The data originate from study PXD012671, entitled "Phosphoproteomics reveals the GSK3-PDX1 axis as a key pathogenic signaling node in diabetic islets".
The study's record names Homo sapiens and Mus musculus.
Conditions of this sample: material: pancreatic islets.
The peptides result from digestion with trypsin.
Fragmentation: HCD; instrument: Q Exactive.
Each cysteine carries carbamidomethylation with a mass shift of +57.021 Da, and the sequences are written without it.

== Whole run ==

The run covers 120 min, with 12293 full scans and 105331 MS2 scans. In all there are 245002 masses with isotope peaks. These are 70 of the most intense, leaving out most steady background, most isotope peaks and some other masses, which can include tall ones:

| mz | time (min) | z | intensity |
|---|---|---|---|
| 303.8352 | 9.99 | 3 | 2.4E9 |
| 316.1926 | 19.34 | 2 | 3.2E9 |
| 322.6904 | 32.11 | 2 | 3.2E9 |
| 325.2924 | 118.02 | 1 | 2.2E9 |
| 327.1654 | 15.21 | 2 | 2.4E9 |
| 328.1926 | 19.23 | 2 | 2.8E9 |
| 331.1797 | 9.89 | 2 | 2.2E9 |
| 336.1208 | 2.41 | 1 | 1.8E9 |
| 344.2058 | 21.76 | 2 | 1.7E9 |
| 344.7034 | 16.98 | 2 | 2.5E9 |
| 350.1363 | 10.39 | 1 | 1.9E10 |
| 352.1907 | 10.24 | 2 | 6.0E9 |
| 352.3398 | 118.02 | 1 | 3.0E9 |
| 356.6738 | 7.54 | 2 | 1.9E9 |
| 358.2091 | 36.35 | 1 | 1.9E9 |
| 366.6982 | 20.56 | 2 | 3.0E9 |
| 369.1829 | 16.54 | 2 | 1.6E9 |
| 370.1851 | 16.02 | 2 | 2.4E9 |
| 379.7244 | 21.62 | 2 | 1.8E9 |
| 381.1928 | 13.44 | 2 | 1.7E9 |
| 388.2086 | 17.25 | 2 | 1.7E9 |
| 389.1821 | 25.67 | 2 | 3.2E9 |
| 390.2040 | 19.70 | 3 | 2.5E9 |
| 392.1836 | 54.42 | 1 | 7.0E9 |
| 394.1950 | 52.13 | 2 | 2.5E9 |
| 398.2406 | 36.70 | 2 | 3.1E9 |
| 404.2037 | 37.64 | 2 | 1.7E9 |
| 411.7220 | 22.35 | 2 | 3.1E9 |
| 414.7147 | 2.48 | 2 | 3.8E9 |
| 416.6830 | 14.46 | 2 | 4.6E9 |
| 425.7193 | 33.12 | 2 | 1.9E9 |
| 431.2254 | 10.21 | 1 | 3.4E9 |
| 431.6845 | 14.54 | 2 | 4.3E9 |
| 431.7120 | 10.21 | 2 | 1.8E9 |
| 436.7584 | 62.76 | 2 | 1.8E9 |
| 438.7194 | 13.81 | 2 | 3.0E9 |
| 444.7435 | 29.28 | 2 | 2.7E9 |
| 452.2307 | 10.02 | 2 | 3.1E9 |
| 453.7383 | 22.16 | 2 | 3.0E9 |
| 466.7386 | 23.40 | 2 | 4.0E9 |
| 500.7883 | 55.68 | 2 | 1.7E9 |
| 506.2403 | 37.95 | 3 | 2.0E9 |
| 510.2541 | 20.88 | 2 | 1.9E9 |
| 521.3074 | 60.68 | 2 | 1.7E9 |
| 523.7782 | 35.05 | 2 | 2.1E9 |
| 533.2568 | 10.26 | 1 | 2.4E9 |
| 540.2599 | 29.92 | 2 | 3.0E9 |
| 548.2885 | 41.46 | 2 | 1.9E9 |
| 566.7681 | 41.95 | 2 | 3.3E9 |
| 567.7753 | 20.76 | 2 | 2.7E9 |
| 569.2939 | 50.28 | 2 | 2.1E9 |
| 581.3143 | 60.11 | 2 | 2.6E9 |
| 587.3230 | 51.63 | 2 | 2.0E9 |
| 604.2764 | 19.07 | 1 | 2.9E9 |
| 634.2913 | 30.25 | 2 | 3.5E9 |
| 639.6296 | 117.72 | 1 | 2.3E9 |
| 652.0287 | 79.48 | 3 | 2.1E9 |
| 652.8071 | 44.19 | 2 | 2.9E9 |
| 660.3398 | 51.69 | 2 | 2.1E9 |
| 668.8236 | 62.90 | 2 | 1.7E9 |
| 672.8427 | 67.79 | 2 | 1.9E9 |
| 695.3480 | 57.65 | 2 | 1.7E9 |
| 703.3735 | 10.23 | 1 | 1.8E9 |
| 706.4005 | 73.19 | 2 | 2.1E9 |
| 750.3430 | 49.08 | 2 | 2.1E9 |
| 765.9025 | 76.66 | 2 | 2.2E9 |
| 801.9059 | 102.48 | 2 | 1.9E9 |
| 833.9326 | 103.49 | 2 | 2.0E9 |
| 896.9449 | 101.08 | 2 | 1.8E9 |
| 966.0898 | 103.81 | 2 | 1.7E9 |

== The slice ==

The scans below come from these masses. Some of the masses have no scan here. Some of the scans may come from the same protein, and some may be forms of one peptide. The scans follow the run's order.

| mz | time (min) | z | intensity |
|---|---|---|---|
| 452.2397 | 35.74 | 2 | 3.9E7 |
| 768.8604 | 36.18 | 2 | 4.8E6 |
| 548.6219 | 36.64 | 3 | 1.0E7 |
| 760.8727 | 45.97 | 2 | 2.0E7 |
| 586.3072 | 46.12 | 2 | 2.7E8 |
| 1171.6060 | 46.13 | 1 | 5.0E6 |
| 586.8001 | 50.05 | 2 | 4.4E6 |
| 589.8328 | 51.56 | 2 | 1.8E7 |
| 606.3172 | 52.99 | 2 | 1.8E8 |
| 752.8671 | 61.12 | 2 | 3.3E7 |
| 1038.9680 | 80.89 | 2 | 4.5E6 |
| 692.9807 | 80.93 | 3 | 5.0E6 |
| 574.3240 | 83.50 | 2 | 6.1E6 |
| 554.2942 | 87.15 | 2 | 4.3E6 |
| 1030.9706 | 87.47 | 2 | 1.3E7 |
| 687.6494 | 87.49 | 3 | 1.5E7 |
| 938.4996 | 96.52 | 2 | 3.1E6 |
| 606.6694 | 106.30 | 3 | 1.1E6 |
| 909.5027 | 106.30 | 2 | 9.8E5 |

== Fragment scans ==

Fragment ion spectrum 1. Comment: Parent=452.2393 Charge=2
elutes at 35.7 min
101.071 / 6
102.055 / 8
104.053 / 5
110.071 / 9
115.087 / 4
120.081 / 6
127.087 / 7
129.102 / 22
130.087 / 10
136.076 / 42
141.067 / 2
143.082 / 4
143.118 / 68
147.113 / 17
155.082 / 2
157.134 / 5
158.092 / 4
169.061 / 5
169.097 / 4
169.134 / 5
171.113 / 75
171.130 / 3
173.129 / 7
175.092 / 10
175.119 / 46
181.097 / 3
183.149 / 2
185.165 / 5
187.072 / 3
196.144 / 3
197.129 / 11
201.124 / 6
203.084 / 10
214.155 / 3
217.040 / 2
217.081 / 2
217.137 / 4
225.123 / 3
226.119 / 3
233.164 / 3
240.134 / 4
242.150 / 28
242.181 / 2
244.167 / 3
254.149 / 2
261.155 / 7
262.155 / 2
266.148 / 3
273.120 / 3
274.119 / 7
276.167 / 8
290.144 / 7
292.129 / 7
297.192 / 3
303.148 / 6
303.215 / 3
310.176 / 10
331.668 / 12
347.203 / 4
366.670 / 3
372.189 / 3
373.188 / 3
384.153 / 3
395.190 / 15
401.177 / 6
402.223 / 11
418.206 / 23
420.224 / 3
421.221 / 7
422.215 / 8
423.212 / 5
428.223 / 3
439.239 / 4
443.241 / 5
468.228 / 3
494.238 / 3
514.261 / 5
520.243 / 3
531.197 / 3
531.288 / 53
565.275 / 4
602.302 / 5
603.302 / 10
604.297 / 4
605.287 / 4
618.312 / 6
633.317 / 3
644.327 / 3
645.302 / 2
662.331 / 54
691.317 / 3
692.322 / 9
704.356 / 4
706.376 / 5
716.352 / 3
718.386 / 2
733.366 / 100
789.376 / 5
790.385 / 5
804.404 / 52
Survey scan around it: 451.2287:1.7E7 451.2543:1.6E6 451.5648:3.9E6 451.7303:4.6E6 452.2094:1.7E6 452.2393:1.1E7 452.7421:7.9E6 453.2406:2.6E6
Peptide: VAAMLQDR
Confidence: confident
Also possible: -
Peak assignments: 175.119 is y1+ +R, 290.144 is y2+ +D, 418.206 is y3+ +Q, 531.288 is y4+ +L, 266.148 is y4++, 662.331 is y5+ +M, 331.668 is y5++, 733.366 is y6+ +A, 804.404 is y7+ +A, 171.113 is b2+ +VA, 242.150 is b3+ +A, 373.188 is b4+ +M, 158.092 is y1-NH3+, 273.120 is y2-NH3+, 401.177 is y3-NH3+, 514.261 is y4-NH3+, 645.302 is y5-NH3+, 143.118 is a2+, 214.155 is a3+, 115.087 is internal-AA-CO, 143.082 is internal-AA, 175.092 is internal-AM-CO, 203.084 is internal-AM, 274.119 is internal-AAM, 101.071 is Imm-Q, 104.053 is Imm-M

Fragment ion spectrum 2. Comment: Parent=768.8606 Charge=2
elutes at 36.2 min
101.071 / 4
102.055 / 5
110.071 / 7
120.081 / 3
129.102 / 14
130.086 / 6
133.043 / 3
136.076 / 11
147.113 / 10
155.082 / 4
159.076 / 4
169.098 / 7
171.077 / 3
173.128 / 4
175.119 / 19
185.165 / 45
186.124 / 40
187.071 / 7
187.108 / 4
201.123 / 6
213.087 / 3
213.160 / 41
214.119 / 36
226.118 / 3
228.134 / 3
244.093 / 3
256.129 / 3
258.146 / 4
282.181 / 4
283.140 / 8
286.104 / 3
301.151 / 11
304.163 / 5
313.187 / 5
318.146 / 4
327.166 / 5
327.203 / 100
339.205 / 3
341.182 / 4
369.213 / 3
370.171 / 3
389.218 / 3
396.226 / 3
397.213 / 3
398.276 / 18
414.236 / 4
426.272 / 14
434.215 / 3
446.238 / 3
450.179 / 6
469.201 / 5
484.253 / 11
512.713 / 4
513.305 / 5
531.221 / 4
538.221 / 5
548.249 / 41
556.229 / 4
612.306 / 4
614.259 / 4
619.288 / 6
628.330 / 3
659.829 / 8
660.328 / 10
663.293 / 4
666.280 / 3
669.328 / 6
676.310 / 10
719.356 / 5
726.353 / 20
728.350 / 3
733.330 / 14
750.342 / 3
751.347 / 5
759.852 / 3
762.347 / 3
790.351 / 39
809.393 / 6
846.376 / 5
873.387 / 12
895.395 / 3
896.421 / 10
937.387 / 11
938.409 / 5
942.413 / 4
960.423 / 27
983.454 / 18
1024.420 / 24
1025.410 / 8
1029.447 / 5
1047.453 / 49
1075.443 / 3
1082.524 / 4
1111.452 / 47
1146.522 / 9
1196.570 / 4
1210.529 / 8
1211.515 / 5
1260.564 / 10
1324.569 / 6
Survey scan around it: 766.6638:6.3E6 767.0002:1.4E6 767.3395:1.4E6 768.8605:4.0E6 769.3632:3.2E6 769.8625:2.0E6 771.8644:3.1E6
Peptide: LVNVSSM[+15.9949]GGGAPM[+15.9949]ER
Confidence: confident
Also possible: -
Peak assignments: 175.119 is y1+ +R, 304.163 is y2+ +E, 548.249 is y4+ +PM[+15.9949], 619.288 is y5+ +A, 676.310 is y6+ +G, 733.330 is y7+ +G, 790.351 is y8+ +G, 937.387 is y9+ +M[+15.9949], 469.201 is y9++, 1024.420 is y10+ +S, 512.713 is y10++, 1111.452 is y11+ +S, 556.229 is y11++, 1210.529 is y12+ +V, 1324.569 is y13+ +N, 213.160 is b2+ +LV, 327.203 is b3+ +N, 426.272 is b4+ +V, 513.305 is b5+ +S, 484.253 is y4-CH4SO+, 531.221 is y4-NH3+, 612.306 is y6-CH4SO+, 669.328 is y7-CH4SO+, 726.353 is y8-CH4SO+, 873.387 is y9-CH4SO+, 960.423 is y10-CH4SO+, 1047.453 is y11-CH4SO+, 1146.522 is y12-CH4SO+, 1260.564 is y13-CH4SO+, 185.165 is a2+, 398.276 is a4+, 759.852 is p-H2O++, 169.098 is internal-AP, 186.124 is internal-VN-CO, 187.108 is internal-VS, 214.119 is internal-VN, 226.118 is internal-GAP, 283.140 is internal-GGAP, 301.151 is internal-NVS, 313.187 is internal-VNV, 102.055 is Imm-E

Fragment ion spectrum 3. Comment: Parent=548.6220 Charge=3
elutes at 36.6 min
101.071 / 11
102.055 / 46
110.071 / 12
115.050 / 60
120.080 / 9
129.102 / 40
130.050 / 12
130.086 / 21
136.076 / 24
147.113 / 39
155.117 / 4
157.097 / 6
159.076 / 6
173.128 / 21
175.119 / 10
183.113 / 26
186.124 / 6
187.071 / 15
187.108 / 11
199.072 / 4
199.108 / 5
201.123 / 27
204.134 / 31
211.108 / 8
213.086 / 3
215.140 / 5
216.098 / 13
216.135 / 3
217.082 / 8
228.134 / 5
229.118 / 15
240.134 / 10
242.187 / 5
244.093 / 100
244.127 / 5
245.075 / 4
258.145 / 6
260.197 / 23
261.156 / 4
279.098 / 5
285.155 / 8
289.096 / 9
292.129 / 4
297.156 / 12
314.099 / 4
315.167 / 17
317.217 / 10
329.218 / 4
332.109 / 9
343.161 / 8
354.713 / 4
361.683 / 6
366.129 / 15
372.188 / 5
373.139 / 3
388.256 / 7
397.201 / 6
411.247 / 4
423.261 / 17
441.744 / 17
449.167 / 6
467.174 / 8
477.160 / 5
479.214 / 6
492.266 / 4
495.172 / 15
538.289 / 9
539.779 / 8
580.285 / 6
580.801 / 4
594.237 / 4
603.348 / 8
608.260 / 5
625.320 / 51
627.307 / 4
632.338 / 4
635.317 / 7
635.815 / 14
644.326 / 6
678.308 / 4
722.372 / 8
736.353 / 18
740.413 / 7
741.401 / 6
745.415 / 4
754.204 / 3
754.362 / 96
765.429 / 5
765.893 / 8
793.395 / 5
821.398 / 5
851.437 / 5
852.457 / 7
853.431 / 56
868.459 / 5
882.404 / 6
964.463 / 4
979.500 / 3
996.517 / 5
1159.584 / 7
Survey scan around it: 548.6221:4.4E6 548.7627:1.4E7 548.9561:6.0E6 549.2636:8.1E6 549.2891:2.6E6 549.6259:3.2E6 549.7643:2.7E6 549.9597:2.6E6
Peptide: LSGVQYQQHSQALGK
Confidence: confident
Also possible: -
Peak assignments: 147.113 is y1+ +K, 204.134 is y2+ +G, 317.217 is y3+ +L, 388.256 is y4+ +A, 603.348 is y6+ +SQ, 740.413 is y7+ +H, 868.459 is y8+ +Q, 996.517 is y9+ +Q, 1159.584 is y10+ +Y, 644.326 is y11++ +Q, 722.372 is y13++ +GV, 765.893 is y14++ +S, 201.123 is b2+ +LS, 258.145 is b3+ +G, 129.102 is y1-H2O+, 130.086 is y1-NH3+, 186.124 is y2-H2O+, 187.108 is y2-NH3+, 851.437 is y8-NH3+, 979.500 is y9-NH3+, 635.317 is y11-H2O++, 635.815 is y11-NH3++, 183.113 is b2-H2O+, 240.134 is b3-H2O+, 173.128 is a2+, 244.127 is internal-SGV, 285.155 is internal-GVQ, 372.188 is internal-SGVQ, 101.071 is Imm-Q, 110.071 is Imm-H, 136.076 is Imm-Y

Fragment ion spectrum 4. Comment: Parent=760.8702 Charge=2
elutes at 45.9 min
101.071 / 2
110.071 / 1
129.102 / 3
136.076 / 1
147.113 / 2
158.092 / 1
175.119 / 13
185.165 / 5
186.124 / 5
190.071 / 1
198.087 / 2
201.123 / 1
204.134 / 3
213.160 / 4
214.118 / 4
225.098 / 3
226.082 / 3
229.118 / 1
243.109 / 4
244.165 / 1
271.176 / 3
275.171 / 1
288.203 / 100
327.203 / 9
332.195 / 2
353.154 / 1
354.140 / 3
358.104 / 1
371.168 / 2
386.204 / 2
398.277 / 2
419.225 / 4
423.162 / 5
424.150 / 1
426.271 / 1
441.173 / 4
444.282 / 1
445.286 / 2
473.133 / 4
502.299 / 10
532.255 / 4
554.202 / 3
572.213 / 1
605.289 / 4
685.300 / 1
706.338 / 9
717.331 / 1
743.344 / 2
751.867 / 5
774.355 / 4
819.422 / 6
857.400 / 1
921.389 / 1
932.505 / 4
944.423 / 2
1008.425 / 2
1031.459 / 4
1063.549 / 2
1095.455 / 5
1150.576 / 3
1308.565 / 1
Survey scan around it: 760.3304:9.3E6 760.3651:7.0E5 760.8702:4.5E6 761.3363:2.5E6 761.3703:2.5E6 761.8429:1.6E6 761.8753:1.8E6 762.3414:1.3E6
Relative to scan 2, this peptide measures about 15.98 Da lighter. Recurring here: that scan's b2+, b3+, b4+ and y1+. Moved by the same mass: scan 2's y4+ to 532.255, y8+ to 774.355, y9+ to 921.389, y10+ to 1008.425, y11+ to 1095.455.
Peptide: LVNVSSM[+15.9949]GGGAPMER
Confidence: probable
Also possible: -
Peak assignments: 175.119 is y1+ +R, 532.255 is y4+ +PME, 717.331 is y7+ +GGA, 774.355 is y8+ +G, 921.389 is y9+ +M[+15.9949], 1008.425 is y10+ +S, 1095.455 is y11+ +S, 1308.565 is y13+ +NV, 213.160 is b2+ +LV, 327.203 is b3+ +N, 426.271 is b4+ +V, 158.092 is y1-NH3+, 944.423 is y10-CH4SO+, 1031.459 is y11-CH4SO+, 185.165 is a2+, 398.277 is a4+, 243.109 is internal-GGGA

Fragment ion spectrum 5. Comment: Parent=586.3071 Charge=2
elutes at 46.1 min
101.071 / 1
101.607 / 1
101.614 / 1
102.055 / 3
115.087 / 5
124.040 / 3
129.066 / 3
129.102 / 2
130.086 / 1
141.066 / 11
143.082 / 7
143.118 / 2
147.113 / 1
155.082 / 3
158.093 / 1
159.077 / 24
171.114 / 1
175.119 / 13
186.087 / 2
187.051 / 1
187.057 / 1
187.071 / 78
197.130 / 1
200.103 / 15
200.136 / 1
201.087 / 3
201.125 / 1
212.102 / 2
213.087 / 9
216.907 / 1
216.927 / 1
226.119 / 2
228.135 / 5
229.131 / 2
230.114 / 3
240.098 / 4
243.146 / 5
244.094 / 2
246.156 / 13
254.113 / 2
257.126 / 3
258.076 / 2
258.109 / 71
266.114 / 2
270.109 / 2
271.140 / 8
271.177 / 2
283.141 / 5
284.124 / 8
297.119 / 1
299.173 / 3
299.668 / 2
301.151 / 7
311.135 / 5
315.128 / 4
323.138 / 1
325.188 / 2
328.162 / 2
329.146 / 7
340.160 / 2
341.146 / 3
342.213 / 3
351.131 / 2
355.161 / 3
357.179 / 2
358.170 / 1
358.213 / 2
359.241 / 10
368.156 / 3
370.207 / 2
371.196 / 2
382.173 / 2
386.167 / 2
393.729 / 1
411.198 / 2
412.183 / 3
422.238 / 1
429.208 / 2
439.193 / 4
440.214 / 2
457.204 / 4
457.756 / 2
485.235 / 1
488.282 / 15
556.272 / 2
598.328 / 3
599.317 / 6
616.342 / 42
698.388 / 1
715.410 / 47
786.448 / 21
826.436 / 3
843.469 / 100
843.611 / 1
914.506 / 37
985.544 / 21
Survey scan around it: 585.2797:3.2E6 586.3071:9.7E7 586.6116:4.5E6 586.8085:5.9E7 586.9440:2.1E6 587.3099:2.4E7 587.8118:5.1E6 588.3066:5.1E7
Peptide: GEAAGAVQELAR
Confidence: confident
Also possible: -
Peak assignments: 175.119 is y1+ +R, 246.156 is y2+ +A, 359.241 is y3+ +L, 488.282 is y4+ +E, 616.342 is y5+ +Q, 715.410 is y6+ +V, 358.213 is y6++, 786.448 is y7+ +A, 393.729 is y7++, 843.469 is y8+ +G, 422.238 is y8++, 914.506 is y9+ +A, 457.756 is y9++, 985.544 is y10+ +A, 187.071 is b2+ +GE, 258.109 is b3+ +A, 329.146 is b4+ +A, 386.167 is b5+ +G, 457.204 is b6+ +A, 556.272 is b7+ +V, 158.093 is y1-NH3+, 229.131 is y2-NH3+, 342.213 is y3-NH3+, 598.328 is y5-H2O+, 599.317 is y5-NH3+, 698.388 is y6-NH3+, 826.436 is y8-NH3+, 240.098 is b3-H2O+, 311.135 is b4-H2O+, 368.156 is b5-H2O+, 439.193 is b6-H2O+, 159.077 is a2+, 230.114 is a3+, 301.151 is a4+, 358.170 is a5+, 429.208 is a6+, 115.087 is internal-AA-CO, 129.066 is internal-AG, 143.082 is internal-AA, 143.118 is internal-AV-CO, 171.114 is internal-AV, 200.103 is internal-AAG, 201.087 is internal-EA, 228.135 is internal-VQ, 271.140 is internal-AAGA, 299.173 is internal-AVQ, 357.179 is internal-VQE, 101.071 is Imm-Q, 102.055 is Imm-E

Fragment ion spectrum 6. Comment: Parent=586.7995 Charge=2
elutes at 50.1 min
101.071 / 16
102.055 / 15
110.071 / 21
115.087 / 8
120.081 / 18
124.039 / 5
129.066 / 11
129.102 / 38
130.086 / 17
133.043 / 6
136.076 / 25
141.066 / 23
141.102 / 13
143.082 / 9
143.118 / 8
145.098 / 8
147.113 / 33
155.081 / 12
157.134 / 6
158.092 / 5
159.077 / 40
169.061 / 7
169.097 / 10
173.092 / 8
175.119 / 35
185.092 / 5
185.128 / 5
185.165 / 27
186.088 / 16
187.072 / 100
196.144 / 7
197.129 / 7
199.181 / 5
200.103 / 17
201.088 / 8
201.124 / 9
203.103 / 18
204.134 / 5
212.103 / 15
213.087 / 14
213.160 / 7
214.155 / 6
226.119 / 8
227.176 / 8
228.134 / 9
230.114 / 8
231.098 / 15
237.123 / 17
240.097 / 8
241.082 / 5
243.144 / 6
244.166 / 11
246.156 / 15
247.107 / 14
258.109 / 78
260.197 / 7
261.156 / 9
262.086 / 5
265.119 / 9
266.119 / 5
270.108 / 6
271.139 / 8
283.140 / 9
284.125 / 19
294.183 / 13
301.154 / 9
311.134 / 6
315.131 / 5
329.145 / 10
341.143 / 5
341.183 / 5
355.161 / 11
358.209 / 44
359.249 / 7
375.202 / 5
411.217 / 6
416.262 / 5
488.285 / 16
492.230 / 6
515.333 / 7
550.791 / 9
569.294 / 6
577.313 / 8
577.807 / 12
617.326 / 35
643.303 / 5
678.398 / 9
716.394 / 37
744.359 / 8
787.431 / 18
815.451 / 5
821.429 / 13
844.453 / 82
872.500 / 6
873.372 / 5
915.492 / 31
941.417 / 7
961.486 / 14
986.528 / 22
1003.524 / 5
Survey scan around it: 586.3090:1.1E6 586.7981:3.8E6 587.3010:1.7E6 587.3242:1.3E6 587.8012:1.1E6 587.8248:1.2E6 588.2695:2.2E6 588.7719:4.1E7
Against scan 5, this peptide measures about 0.98 Da heavier. Shared peaks include scan 5's b2+, b3+, b4+, y1+, y2+ and y4+. Moved by the same mass: that scan's y5+ to 617.326, y6+ to 716.394, y7+ to 787.431, y8+ to 844.453, y9+ to 915.492.
Peptide: GEAAGAVQ[+0.9840]ELAR
Confidence: confident
Also possible: -
Peak assignments: 175.119 is y1+ +R, 246.156 is y2+ +A, 488.285 is y4+ +EL, 617.326 is y5+ +Q[+0.9840], 716.394 is y6+ +V, 787.431 is y7+ +A, 844.453 is y8+ +G, 915.492 is y9+ +A, 986.528 is y10+ +A, 187.072 is b2+ +GE, 258.109 is b3+ +A, 329.145 is b4+ +A, 158.092 is y1-NH3+, 169.061 is b2-H2O+, 240.097 is b3-H2O+, 311.134 is b4-H2O+, 159.077 is a2+, 230.114 is a3+, 200.103 is internal-AAG, 228.134 is internal-GAV, 271.139 is internal-AAGA, 102.055 is Imm-E

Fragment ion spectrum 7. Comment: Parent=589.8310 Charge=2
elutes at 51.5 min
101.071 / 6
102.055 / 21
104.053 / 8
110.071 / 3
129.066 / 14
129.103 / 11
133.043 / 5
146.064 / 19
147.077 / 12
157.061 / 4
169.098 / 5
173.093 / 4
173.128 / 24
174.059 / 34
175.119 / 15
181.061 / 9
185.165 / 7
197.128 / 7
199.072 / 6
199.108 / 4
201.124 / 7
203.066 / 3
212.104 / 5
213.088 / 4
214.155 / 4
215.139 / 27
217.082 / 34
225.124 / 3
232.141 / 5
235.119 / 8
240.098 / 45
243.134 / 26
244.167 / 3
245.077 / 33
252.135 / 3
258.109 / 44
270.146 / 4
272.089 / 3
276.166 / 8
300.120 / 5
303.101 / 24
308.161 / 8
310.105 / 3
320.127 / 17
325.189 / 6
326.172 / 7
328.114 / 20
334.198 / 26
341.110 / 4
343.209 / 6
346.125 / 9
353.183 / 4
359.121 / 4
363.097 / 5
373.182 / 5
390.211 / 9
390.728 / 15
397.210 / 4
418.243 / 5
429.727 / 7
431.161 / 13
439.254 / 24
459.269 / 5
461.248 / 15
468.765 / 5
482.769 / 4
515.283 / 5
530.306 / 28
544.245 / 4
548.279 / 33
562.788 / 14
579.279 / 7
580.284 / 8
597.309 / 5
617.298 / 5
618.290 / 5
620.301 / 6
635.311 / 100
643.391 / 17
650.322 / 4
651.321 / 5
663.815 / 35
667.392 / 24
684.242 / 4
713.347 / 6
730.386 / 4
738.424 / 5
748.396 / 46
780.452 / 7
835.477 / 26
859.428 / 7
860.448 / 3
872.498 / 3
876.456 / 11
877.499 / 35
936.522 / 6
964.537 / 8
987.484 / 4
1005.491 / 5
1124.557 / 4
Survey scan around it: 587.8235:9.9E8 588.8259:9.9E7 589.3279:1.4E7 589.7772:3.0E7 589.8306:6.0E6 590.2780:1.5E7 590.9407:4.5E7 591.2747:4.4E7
Peptide: LETPAPQVPAR
Confidence: probable
Also possible: -
Peak assignments: 175.119 is y1+ +R, 343.209 is y3+ +PA, 667.392 is y6+ +PQV, 334.198 is y6++, 738.424 is y7+ +A, 835.477 is y8+ +P, 418.243 is y8++, 936.522 is y9+ +T, 468.765 is y9++, 243.134 is b2+ +LE, 225.124 is b2-H2O+, 326.172 is b3-H2O+, 215.139 is a2+, 101.071 is Imm-Q, 102.055 is Imm-E

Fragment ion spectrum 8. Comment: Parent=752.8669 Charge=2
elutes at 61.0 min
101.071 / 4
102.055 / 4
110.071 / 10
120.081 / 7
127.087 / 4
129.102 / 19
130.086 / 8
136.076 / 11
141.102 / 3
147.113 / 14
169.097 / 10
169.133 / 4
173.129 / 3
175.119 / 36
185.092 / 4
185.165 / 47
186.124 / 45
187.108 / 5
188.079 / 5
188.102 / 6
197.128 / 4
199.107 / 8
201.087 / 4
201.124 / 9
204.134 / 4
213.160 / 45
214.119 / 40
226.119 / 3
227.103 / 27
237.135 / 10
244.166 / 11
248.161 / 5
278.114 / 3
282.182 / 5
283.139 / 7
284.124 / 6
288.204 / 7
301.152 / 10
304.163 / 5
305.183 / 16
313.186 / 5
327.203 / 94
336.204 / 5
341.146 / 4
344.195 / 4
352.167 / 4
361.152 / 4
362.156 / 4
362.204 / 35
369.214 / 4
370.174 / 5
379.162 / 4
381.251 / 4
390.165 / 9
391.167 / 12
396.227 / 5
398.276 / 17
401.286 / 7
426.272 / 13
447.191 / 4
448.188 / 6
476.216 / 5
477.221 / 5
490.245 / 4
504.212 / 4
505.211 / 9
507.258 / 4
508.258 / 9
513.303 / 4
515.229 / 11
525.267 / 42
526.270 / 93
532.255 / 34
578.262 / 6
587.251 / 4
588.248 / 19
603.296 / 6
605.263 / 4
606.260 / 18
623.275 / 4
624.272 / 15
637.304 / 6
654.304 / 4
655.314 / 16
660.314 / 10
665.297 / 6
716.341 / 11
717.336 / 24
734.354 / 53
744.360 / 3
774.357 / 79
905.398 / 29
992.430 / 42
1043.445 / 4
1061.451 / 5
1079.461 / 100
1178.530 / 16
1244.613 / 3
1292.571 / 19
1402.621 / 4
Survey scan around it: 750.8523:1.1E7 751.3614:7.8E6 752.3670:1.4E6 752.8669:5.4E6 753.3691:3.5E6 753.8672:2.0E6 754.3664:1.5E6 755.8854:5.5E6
Against scan 4, this peptide measures about 16.01 Da lighter. Shared peaks include that scan's b2+, b3+, b4+, y1+, y4+, y7+ and y8+. Shifted by that mass: that scan's y9+ to 905.398, y10+ to 992.430, y11+ to 1079.461, y13+ to 1292.571.
Peptide: LVNVSSMGGGAPMER
Confidence: confident
Also possible: -
Peak assignments: 175.119 is y1+ +R, 304.163 is y2+ +E, 532.255 is y4+ +PM, 603.296 is y5+ +A, 660.314 is y6+ +G, 717.336 is y7+ +G, 774.357 is y8+ +G, 905.398 is y9+ +M, 992.430 is y10+ +S, 1079.461 is y11+ +S, 1178.530 is y12+ +V, 1292.571 is y13+ +N, 213.160 is b2+ +LV, 327.203 is b3+ +N, 426.272 is b4+ +V, 513.303 is b5+ +S, 515.229 is y4-NH3+, 1061.451 is y11-H2O+, 185.165 is a2+, 398.276 is a4+, 744.360 is p-NH3++, 141.102 is internal-AP-CO, 169.097 is internal-AP, 186.124 is internal-VN-CO, 187.108 is internal-VS, 214.119 is internal-VN, 226.119 is internal-GAP, 283.139 is internal-GGAP, 301.152 is internal-NVS, 313.186 is internal-VNV, 102.055 is Imm-E

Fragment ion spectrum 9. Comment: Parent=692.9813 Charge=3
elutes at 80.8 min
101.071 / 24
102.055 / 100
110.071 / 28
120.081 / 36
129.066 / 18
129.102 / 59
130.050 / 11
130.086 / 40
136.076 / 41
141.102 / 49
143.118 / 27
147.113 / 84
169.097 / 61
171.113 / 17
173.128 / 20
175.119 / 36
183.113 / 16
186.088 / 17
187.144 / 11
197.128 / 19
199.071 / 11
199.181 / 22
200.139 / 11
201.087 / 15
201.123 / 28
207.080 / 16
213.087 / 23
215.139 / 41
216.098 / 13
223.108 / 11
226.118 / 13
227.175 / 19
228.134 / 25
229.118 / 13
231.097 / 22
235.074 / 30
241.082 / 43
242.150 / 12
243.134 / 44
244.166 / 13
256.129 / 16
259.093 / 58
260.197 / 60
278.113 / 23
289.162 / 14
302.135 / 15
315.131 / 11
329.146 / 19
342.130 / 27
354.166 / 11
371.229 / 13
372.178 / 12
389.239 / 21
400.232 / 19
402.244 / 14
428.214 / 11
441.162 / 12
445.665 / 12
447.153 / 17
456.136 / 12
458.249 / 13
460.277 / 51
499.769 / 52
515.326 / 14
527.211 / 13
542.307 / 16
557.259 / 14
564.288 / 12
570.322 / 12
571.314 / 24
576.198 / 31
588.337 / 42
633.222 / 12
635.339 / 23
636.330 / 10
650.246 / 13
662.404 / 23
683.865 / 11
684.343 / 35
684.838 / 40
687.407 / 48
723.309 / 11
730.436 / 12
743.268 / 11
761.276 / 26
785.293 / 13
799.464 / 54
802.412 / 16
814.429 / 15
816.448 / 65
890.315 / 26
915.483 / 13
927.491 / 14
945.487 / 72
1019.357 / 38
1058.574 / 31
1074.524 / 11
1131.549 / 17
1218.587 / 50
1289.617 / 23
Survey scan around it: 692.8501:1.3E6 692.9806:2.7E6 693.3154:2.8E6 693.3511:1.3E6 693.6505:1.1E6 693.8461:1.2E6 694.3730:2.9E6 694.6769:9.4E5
Peptide: M[+15.9949]SPDEGQEELEEVQAELK
Confidence: confident
Also possible: -
Peak assignments: 147.113 is y1+ +K, 260.197 is y2+ +L, 389.239 is y3+ +E, 460.277 is y4+ +A, 588.337 is y5+ +Q, 687.407 is y6+ +V, 816.448 is y7+ +E, 945.487 is y8+ +E, 1058.574 is y9+ +L, 235.074 is b2+ +M[+15.9949]S, 447.153 is b4+ +PD, 576.198 is b5+ +E, 633.222 is b6+ +G, 761.276 is b7+ +Q, 890.315 is b8+ +E, 1019.357 is b9+ +E, 129.102 is y1-H2O+, 130.086 is y1-NH3+, 371.229 is y3-H2O+, 570.322 is y5-H2O+, 571.314 is y5-NH3+, 927.491 is y8-H2O+, 743.268 is b7-H2O+, 207.080 is a2+, 315.131 is internal-EGQ, 329.146 is internal-QAE, 342.130 is internal-PDE, 354.166 is internal-EEL-H2O, 372.178 is internal-EEL, 428.214 is internal-EVQA, 527.211 is internal-PDEGQ, 101.071 is Imm-Q, 102.055 is Imm-E

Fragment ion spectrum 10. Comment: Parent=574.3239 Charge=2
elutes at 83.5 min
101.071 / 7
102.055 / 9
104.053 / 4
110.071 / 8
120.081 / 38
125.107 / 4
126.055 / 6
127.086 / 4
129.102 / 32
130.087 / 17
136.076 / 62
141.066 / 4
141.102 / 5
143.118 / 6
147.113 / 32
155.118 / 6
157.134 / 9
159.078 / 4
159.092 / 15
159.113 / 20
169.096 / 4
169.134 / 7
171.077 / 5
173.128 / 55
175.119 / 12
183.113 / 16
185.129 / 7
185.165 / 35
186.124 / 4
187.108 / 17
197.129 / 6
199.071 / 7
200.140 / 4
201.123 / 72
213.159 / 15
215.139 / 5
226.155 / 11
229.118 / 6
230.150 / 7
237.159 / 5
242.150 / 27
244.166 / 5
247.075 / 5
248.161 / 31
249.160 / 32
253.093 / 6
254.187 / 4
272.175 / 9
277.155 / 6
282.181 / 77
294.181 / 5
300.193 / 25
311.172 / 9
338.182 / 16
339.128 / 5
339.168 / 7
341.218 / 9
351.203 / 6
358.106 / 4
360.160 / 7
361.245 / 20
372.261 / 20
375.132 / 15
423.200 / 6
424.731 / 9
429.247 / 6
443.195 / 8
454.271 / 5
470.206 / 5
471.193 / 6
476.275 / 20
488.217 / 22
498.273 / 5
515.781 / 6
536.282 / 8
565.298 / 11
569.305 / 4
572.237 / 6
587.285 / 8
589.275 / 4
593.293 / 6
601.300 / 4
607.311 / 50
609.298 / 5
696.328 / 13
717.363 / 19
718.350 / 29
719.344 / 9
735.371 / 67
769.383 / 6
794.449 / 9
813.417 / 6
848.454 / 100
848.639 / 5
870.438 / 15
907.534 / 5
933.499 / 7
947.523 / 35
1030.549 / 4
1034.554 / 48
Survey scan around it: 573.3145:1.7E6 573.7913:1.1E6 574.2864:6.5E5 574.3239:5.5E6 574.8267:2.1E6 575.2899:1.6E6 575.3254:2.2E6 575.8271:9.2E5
Peptide: LSVLQMDITK
Confidence: confident
Also possible: -
Peak assignments: 147.113 is y1+ +K, 248.161 is y2+ +T, 361.245 is y3+ +I, 476.275 is y4+ +D, 607.311 is y5+ +M, 735.371 is y6+ +Q, 848.454 is y7+ +L, 424.731 is y7++, 947.523 is y8+ +V, 1034.554 is y9+ +S, 201.123 is b2+ +LS, 300.193 is b3+ +V, 129.102 is y1-H2O+, 130.087 is y1-NH3+, 230.150 is y2-H2O+, 717.363 is y6-H2O+, 718.350 is y6-NH3+, 183.113 is b2-H2O+, 282.181 is b3-H2O+, 173.128 is a2+, 159.113 is internal-SV-CO, 169.096 is internal-SV-H2O, 185.165 is internal-VL-CO, 187.108 is internal-SV, 197.129 is internal-IT-H2O, 213.159 is internal-VL, 215.139 is internal-IT, 229.118 is internal-DI, 242.150 is internal-LQ, 247.075 is internal-MD, 341.218 is internal-VLQ, 360.160 is internal-MDI, 375.132 is internal-QMD, 488.217 is internal-LQMD, 101.071 is Imm-Q, 104.053 is Imm-M

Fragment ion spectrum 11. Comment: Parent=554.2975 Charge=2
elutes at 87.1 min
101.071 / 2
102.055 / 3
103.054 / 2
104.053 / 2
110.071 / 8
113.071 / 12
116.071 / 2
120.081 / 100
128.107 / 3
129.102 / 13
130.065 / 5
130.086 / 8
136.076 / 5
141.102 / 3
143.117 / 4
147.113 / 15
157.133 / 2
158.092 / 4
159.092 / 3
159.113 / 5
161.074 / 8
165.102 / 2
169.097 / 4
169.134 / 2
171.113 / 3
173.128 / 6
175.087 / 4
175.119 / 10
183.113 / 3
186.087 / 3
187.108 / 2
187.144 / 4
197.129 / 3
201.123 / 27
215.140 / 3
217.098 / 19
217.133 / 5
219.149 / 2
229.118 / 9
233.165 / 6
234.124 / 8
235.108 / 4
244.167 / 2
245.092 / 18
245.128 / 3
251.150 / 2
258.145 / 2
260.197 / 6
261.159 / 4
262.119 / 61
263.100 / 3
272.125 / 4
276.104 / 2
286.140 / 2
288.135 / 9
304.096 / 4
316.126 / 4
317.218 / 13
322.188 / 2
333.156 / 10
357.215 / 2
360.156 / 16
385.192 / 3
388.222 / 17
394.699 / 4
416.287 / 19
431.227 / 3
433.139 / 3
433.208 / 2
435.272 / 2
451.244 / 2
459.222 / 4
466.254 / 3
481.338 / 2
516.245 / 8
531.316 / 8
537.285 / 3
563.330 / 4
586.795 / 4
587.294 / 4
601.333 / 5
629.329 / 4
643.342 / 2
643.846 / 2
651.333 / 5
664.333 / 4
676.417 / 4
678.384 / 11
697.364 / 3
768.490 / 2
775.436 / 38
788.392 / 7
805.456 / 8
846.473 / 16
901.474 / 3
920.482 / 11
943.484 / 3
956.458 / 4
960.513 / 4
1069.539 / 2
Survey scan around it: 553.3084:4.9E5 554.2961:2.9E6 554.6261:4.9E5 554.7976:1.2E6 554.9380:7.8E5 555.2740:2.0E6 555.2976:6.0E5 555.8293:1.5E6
Peptide: FNAPFDVGIK
Confidence: confident
Also possible: -
Peak assignments: 147.113 is y1+ +K, 260.197 is y2+ +I, 317.218 is y3+ +G, 416.287 is y4+ +V, 531.316 is y5+ +D, 678.384 is y6+ +F, 775.436 is y7+ +P, 388.222 is y7++, 846.473 is y8+ +A, 960.513 is y9+ +N, 262.119 is b2+ +FN, 333.156 is b3+ +A, 129.102 is y1-H2O+, 130.086 is y1-NH3+, 245.092 is b2-NH3+, 316.126 is b3-NH3+, 234.124 is a2+, 141.102 is internal-AP-CO, 143.117 is internal-GI-CO, 158.092 is internal-NA-CO, 169.097 is internal-AP, 171.113 is internal-GI, 186.087 is internal-NA, 217.133 is internal-PF-CO, 245.128 is internal-PF, 272.125 is internal-DVG, 360.156 is internal-PFD, 459.222 is internal-PFDV, 516.245 is internal-PFDVG, 629.329 is internal-PFDVGI, 120.081 is Imm-F

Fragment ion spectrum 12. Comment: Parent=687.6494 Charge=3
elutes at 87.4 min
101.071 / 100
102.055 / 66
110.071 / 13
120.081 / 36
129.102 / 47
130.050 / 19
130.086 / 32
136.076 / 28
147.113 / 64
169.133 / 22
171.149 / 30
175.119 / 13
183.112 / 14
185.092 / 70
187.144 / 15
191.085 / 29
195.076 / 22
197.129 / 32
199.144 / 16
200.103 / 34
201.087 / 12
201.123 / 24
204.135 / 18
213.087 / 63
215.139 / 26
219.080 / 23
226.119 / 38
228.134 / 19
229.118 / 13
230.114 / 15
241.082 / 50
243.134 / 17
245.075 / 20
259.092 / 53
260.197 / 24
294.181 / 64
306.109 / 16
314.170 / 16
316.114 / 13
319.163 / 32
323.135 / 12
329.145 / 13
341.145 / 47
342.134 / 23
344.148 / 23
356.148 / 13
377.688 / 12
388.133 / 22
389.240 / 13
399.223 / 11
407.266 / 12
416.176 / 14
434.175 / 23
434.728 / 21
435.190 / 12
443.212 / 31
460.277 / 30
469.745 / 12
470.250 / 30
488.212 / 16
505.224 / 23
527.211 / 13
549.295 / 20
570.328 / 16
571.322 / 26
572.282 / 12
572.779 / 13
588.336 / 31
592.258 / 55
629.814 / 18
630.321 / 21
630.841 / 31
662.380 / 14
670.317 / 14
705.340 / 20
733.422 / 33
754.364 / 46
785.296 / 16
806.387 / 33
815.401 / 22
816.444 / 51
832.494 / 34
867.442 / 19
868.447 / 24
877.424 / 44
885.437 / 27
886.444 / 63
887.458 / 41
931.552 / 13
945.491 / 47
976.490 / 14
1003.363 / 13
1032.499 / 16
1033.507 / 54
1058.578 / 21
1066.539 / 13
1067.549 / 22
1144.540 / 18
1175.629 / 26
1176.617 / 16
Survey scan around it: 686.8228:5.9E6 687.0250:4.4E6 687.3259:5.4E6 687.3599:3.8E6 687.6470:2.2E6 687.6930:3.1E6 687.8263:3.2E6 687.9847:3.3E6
Relative to scan 9, the neutral mass is about 16.00 Da lighter. Recurring here: scan 9's y1+, y2+, y3+, y4+, y5+, y7+, y8+ and y9+. Shifted by that mass: that scan's b2+ to 219.080, b9+ to 1003.363.
Peptide: MSPDEGQEELEEVQAELK
Confidence: probable
Also possible: -
Peak assignments: 147.113 is y1+ +K, 260.197 is y2+ +L, 389.240 is y3+ +E, 460.277 is y4+ +A, 588.336 is y5+ +Q, 816.444 is y7+ +EV, 945.491 is y8+ +E, 1058.578 is y9+ +L, 219.080 is b2+ +MS, 1003.363 is b9+, 129.102 is y1-H2O+, 130.086 is y1-NH3+, 570.328 is y5-H2O+, 191.085 is a2+, 101.071 is Imm-Q, 102.055 is Imm-E
Further peaks fit a co-eluting peptide: DPQFAEDYIFK (2+), giving 213.087 is b2+, 294.181 is y2+, 341.145 is b3+, 407.266 is y3+, 488.212 is b4+, 885.437 is y7+, 1032.499 is y8+

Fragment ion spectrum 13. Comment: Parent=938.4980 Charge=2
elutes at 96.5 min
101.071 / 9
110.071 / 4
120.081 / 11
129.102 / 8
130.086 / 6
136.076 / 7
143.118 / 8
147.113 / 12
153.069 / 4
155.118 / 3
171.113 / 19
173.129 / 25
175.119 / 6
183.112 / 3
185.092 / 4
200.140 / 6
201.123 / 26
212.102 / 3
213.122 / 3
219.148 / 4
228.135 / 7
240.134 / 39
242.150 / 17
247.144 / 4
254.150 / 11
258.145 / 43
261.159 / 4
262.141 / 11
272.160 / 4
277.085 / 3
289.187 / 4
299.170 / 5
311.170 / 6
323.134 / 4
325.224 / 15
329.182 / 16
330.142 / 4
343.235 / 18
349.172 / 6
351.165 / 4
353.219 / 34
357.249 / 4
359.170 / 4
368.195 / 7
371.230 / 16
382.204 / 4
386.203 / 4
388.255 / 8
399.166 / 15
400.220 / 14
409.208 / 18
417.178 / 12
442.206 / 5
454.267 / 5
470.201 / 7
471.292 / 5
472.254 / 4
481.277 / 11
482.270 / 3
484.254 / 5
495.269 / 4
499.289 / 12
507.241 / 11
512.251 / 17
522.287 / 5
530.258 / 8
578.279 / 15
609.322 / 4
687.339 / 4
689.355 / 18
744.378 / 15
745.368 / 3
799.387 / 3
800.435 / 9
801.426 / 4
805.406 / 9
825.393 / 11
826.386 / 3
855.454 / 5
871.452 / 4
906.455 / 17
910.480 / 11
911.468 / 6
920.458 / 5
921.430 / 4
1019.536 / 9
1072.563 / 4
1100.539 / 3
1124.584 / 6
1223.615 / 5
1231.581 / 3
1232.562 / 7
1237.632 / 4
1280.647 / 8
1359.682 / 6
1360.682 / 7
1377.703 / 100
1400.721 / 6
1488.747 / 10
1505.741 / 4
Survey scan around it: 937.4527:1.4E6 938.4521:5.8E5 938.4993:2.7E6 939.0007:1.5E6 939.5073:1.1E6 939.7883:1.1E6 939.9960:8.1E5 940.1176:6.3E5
Peptide: VASIQPGGFLTNIAGTSDK
Confidence: confident
Also possible: -
Peak assignments: 147.113 is y1+ +K, 262.141 is y2+ +D, 349.172 is y3+ +S, 507.241 is y5+ +GT, 578.279 is y6+ +A, 805.406 is y8+ +NI, 906.455 is y9+ +T, 1019.536 is y10+ +L, 1280.647 is y13+ +GGF, 1377.703 is y14+ +P, 689.355 is y14++, 171.113 is b2+ +VA, 258.145 is b3+ +S, 371.230 is b4+ +I, 499.289 is b5+ +Q, 129.102 is y1-H2O+, 130.086 is y1-NH3+, 1359.682 is y14-H2O+, 1360.682 is y14-NH3+, 1488.747 is y15-NH3+, 744.378 is y15-H2O++, 240.134 is b3-H2O+, 353.219 is b4-H2O+, 481.277 is b5-H2O+, 143.118 is a2+, 343.235 is a4+, 471.292 is a5+, 173.129 is internal-SI-CO, 183.112 is internal-SI-H2O, 200.140 is internal-NI-CO, 201.123 is internal-SI, 212.102 is internal-PGG, 228.135 is internal-NI, 242.150 is internal-IQ, 254.150 is internal-ASI-H2O, 261.159 is internal-FL, 272.160 is internal-ASI, 299.170 is internal-NIA, 311.170 is internal-SIQ-H2O, 329.182 is internal-SIQ, 359.170 is internal-PGGF, 400.220 is internal-ASIQ, 472.254 is internal-PGGFL, 101.071 is Imm-Q, 120.081 is Imm-F

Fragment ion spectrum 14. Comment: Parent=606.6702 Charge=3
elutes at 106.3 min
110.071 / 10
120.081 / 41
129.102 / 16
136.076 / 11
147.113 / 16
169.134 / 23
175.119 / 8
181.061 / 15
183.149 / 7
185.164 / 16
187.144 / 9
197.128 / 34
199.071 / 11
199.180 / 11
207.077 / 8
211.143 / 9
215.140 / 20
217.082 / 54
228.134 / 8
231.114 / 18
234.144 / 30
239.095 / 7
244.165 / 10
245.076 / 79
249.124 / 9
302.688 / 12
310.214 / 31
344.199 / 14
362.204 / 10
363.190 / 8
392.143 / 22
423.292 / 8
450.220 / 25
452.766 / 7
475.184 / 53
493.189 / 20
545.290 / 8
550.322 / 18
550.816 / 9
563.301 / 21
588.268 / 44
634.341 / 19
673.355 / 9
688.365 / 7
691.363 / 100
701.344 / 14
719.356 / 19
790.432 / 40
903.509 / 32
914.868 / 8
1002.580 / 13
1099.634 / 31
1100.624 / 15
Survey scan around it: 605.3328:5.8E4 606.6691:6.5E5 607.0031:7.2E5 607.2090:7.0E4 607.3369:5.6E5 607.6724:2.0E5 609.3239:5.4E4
Peptide: DEFTIIPVLVGALSESK
Confidence: confident
Also possible: -
Peak assignments: 147.113 is y1+ +K, 234.144 is y2+ +S, 363.190 is y3+ +E, 450.220 is y4+ +S, 563.301 is y5+ +L, 634.341 is y6+ +A, 691.363 is y7+ +G, 790.432 is y8+ +V, 903.509 is y9+ +L, 1002.580 is y10+ +V, 1099.634 is y11+ +P, 550.322 is y11++, 245.076 is b2+ +DE, 392.143 is b3+ +F, 493.189 is b4+ +T, 719.356 is b6+ +II, 129.102 is y1-H2O+, 545.290 is y5-H2O+, 673.355 is y7-H2O+, 475.184 is b4-H2O+, 588.268 is b5-H2O+, 701.344 is b6-H2O+, 217.082 is a2+, 169.134 is internal-PV-CO, 183.149 is internal-IP-CO, 187.144 is internal-TI-CO, 197.128 is internal-PV, 211.143 is internal-IP, 215.140 is internal-TI, 228.134 is internal-VGA, 231.114 is internal-FT-H2O, 249.124 is internal-FT, 310.214 is internal-IPV, 344.199 is internal-FTI-H2O, 362.204 is internal-FTI, 120.081 is Imm-F

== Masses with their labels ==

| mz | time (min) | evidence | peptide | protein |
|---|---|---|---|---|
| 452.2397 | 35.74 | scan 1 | VAAMLQDR | HSD17B2 |
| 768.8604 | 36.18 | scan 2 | LVNVSSM[+15.9949]GGGAPM[+15.9949]ER | HSD17B2 |
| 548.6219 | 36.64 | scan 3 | LSGVQYQQHSQALGK | GHRL |
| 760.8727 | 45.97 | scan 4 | LVNVSSM[+15.9949]GGGAPMER | HSD17B2 |
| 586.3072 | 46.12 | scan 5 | GEAAGAVQELAR | PCSK1N |
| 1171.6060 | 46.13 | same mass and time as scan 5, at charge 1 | GEAAGAVQELAR | PCSK1N |
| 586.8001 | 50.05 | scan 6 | GEAAGAVQ[+0.9840]ELAR | PCSK1N |
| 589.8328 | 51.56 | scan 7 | LETPAPQVPAR | PCSK1N |
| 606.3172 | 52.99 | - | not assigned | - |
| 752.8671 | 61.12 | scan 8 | LVNVSSMGGGAPMER | HSD17B2 |
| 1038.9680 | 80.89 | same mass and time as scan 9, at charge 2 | M[+15.9949]SPDEGQEELEEVQAELK | TMEM165 |
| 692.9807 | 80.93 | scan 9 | M[+15.9949]SPDEGQEELEEVQAELK | TMEM165 |
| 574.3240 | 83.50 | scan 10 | LSVLQMDITK | HSD17B2 |
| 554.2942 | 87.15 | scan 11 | FNAPFDVGIK | GHRL |
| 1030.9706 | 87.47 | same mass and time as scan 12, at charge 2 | MSPDEGQEELEEVQAELK | TMEM165 |
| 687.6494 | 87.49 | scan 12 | MSPDEGQEELEEVQAELK | TMEM165 |
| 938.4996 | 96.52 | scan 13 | VASIQPGGFLTNIAGTSDK | HSD17B2 |
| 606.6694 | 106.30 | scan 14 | DEFTIIPVLVGALSESK | MEMO1 |
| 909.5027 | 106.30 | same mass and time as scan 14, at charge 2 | DEFTIIPVLVGALSESK | MEMO1 |

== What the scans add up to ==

- Scans 1, 2, 4, 8, 10 and 13: 4 peptides of 17-beta-hydroxysteroid dehydrogenase type 2 (HSD17B2, P37059). These scans cover residues 132-141, 152-159, 214-228 and 257-275 of its 387 residues.
- Scans 3 and 11: 2 peptides of Appetite-regulating hormone (GHRL, Q9UBU3). These scans cover residues 76-100 of its 117 residues.
- Scans 5, 6 and 7: 2 peptides of ProSAAS (PCSK1N, Q9UHG2). These scans cover residues 66-77 and 245-255 of its 260 residues.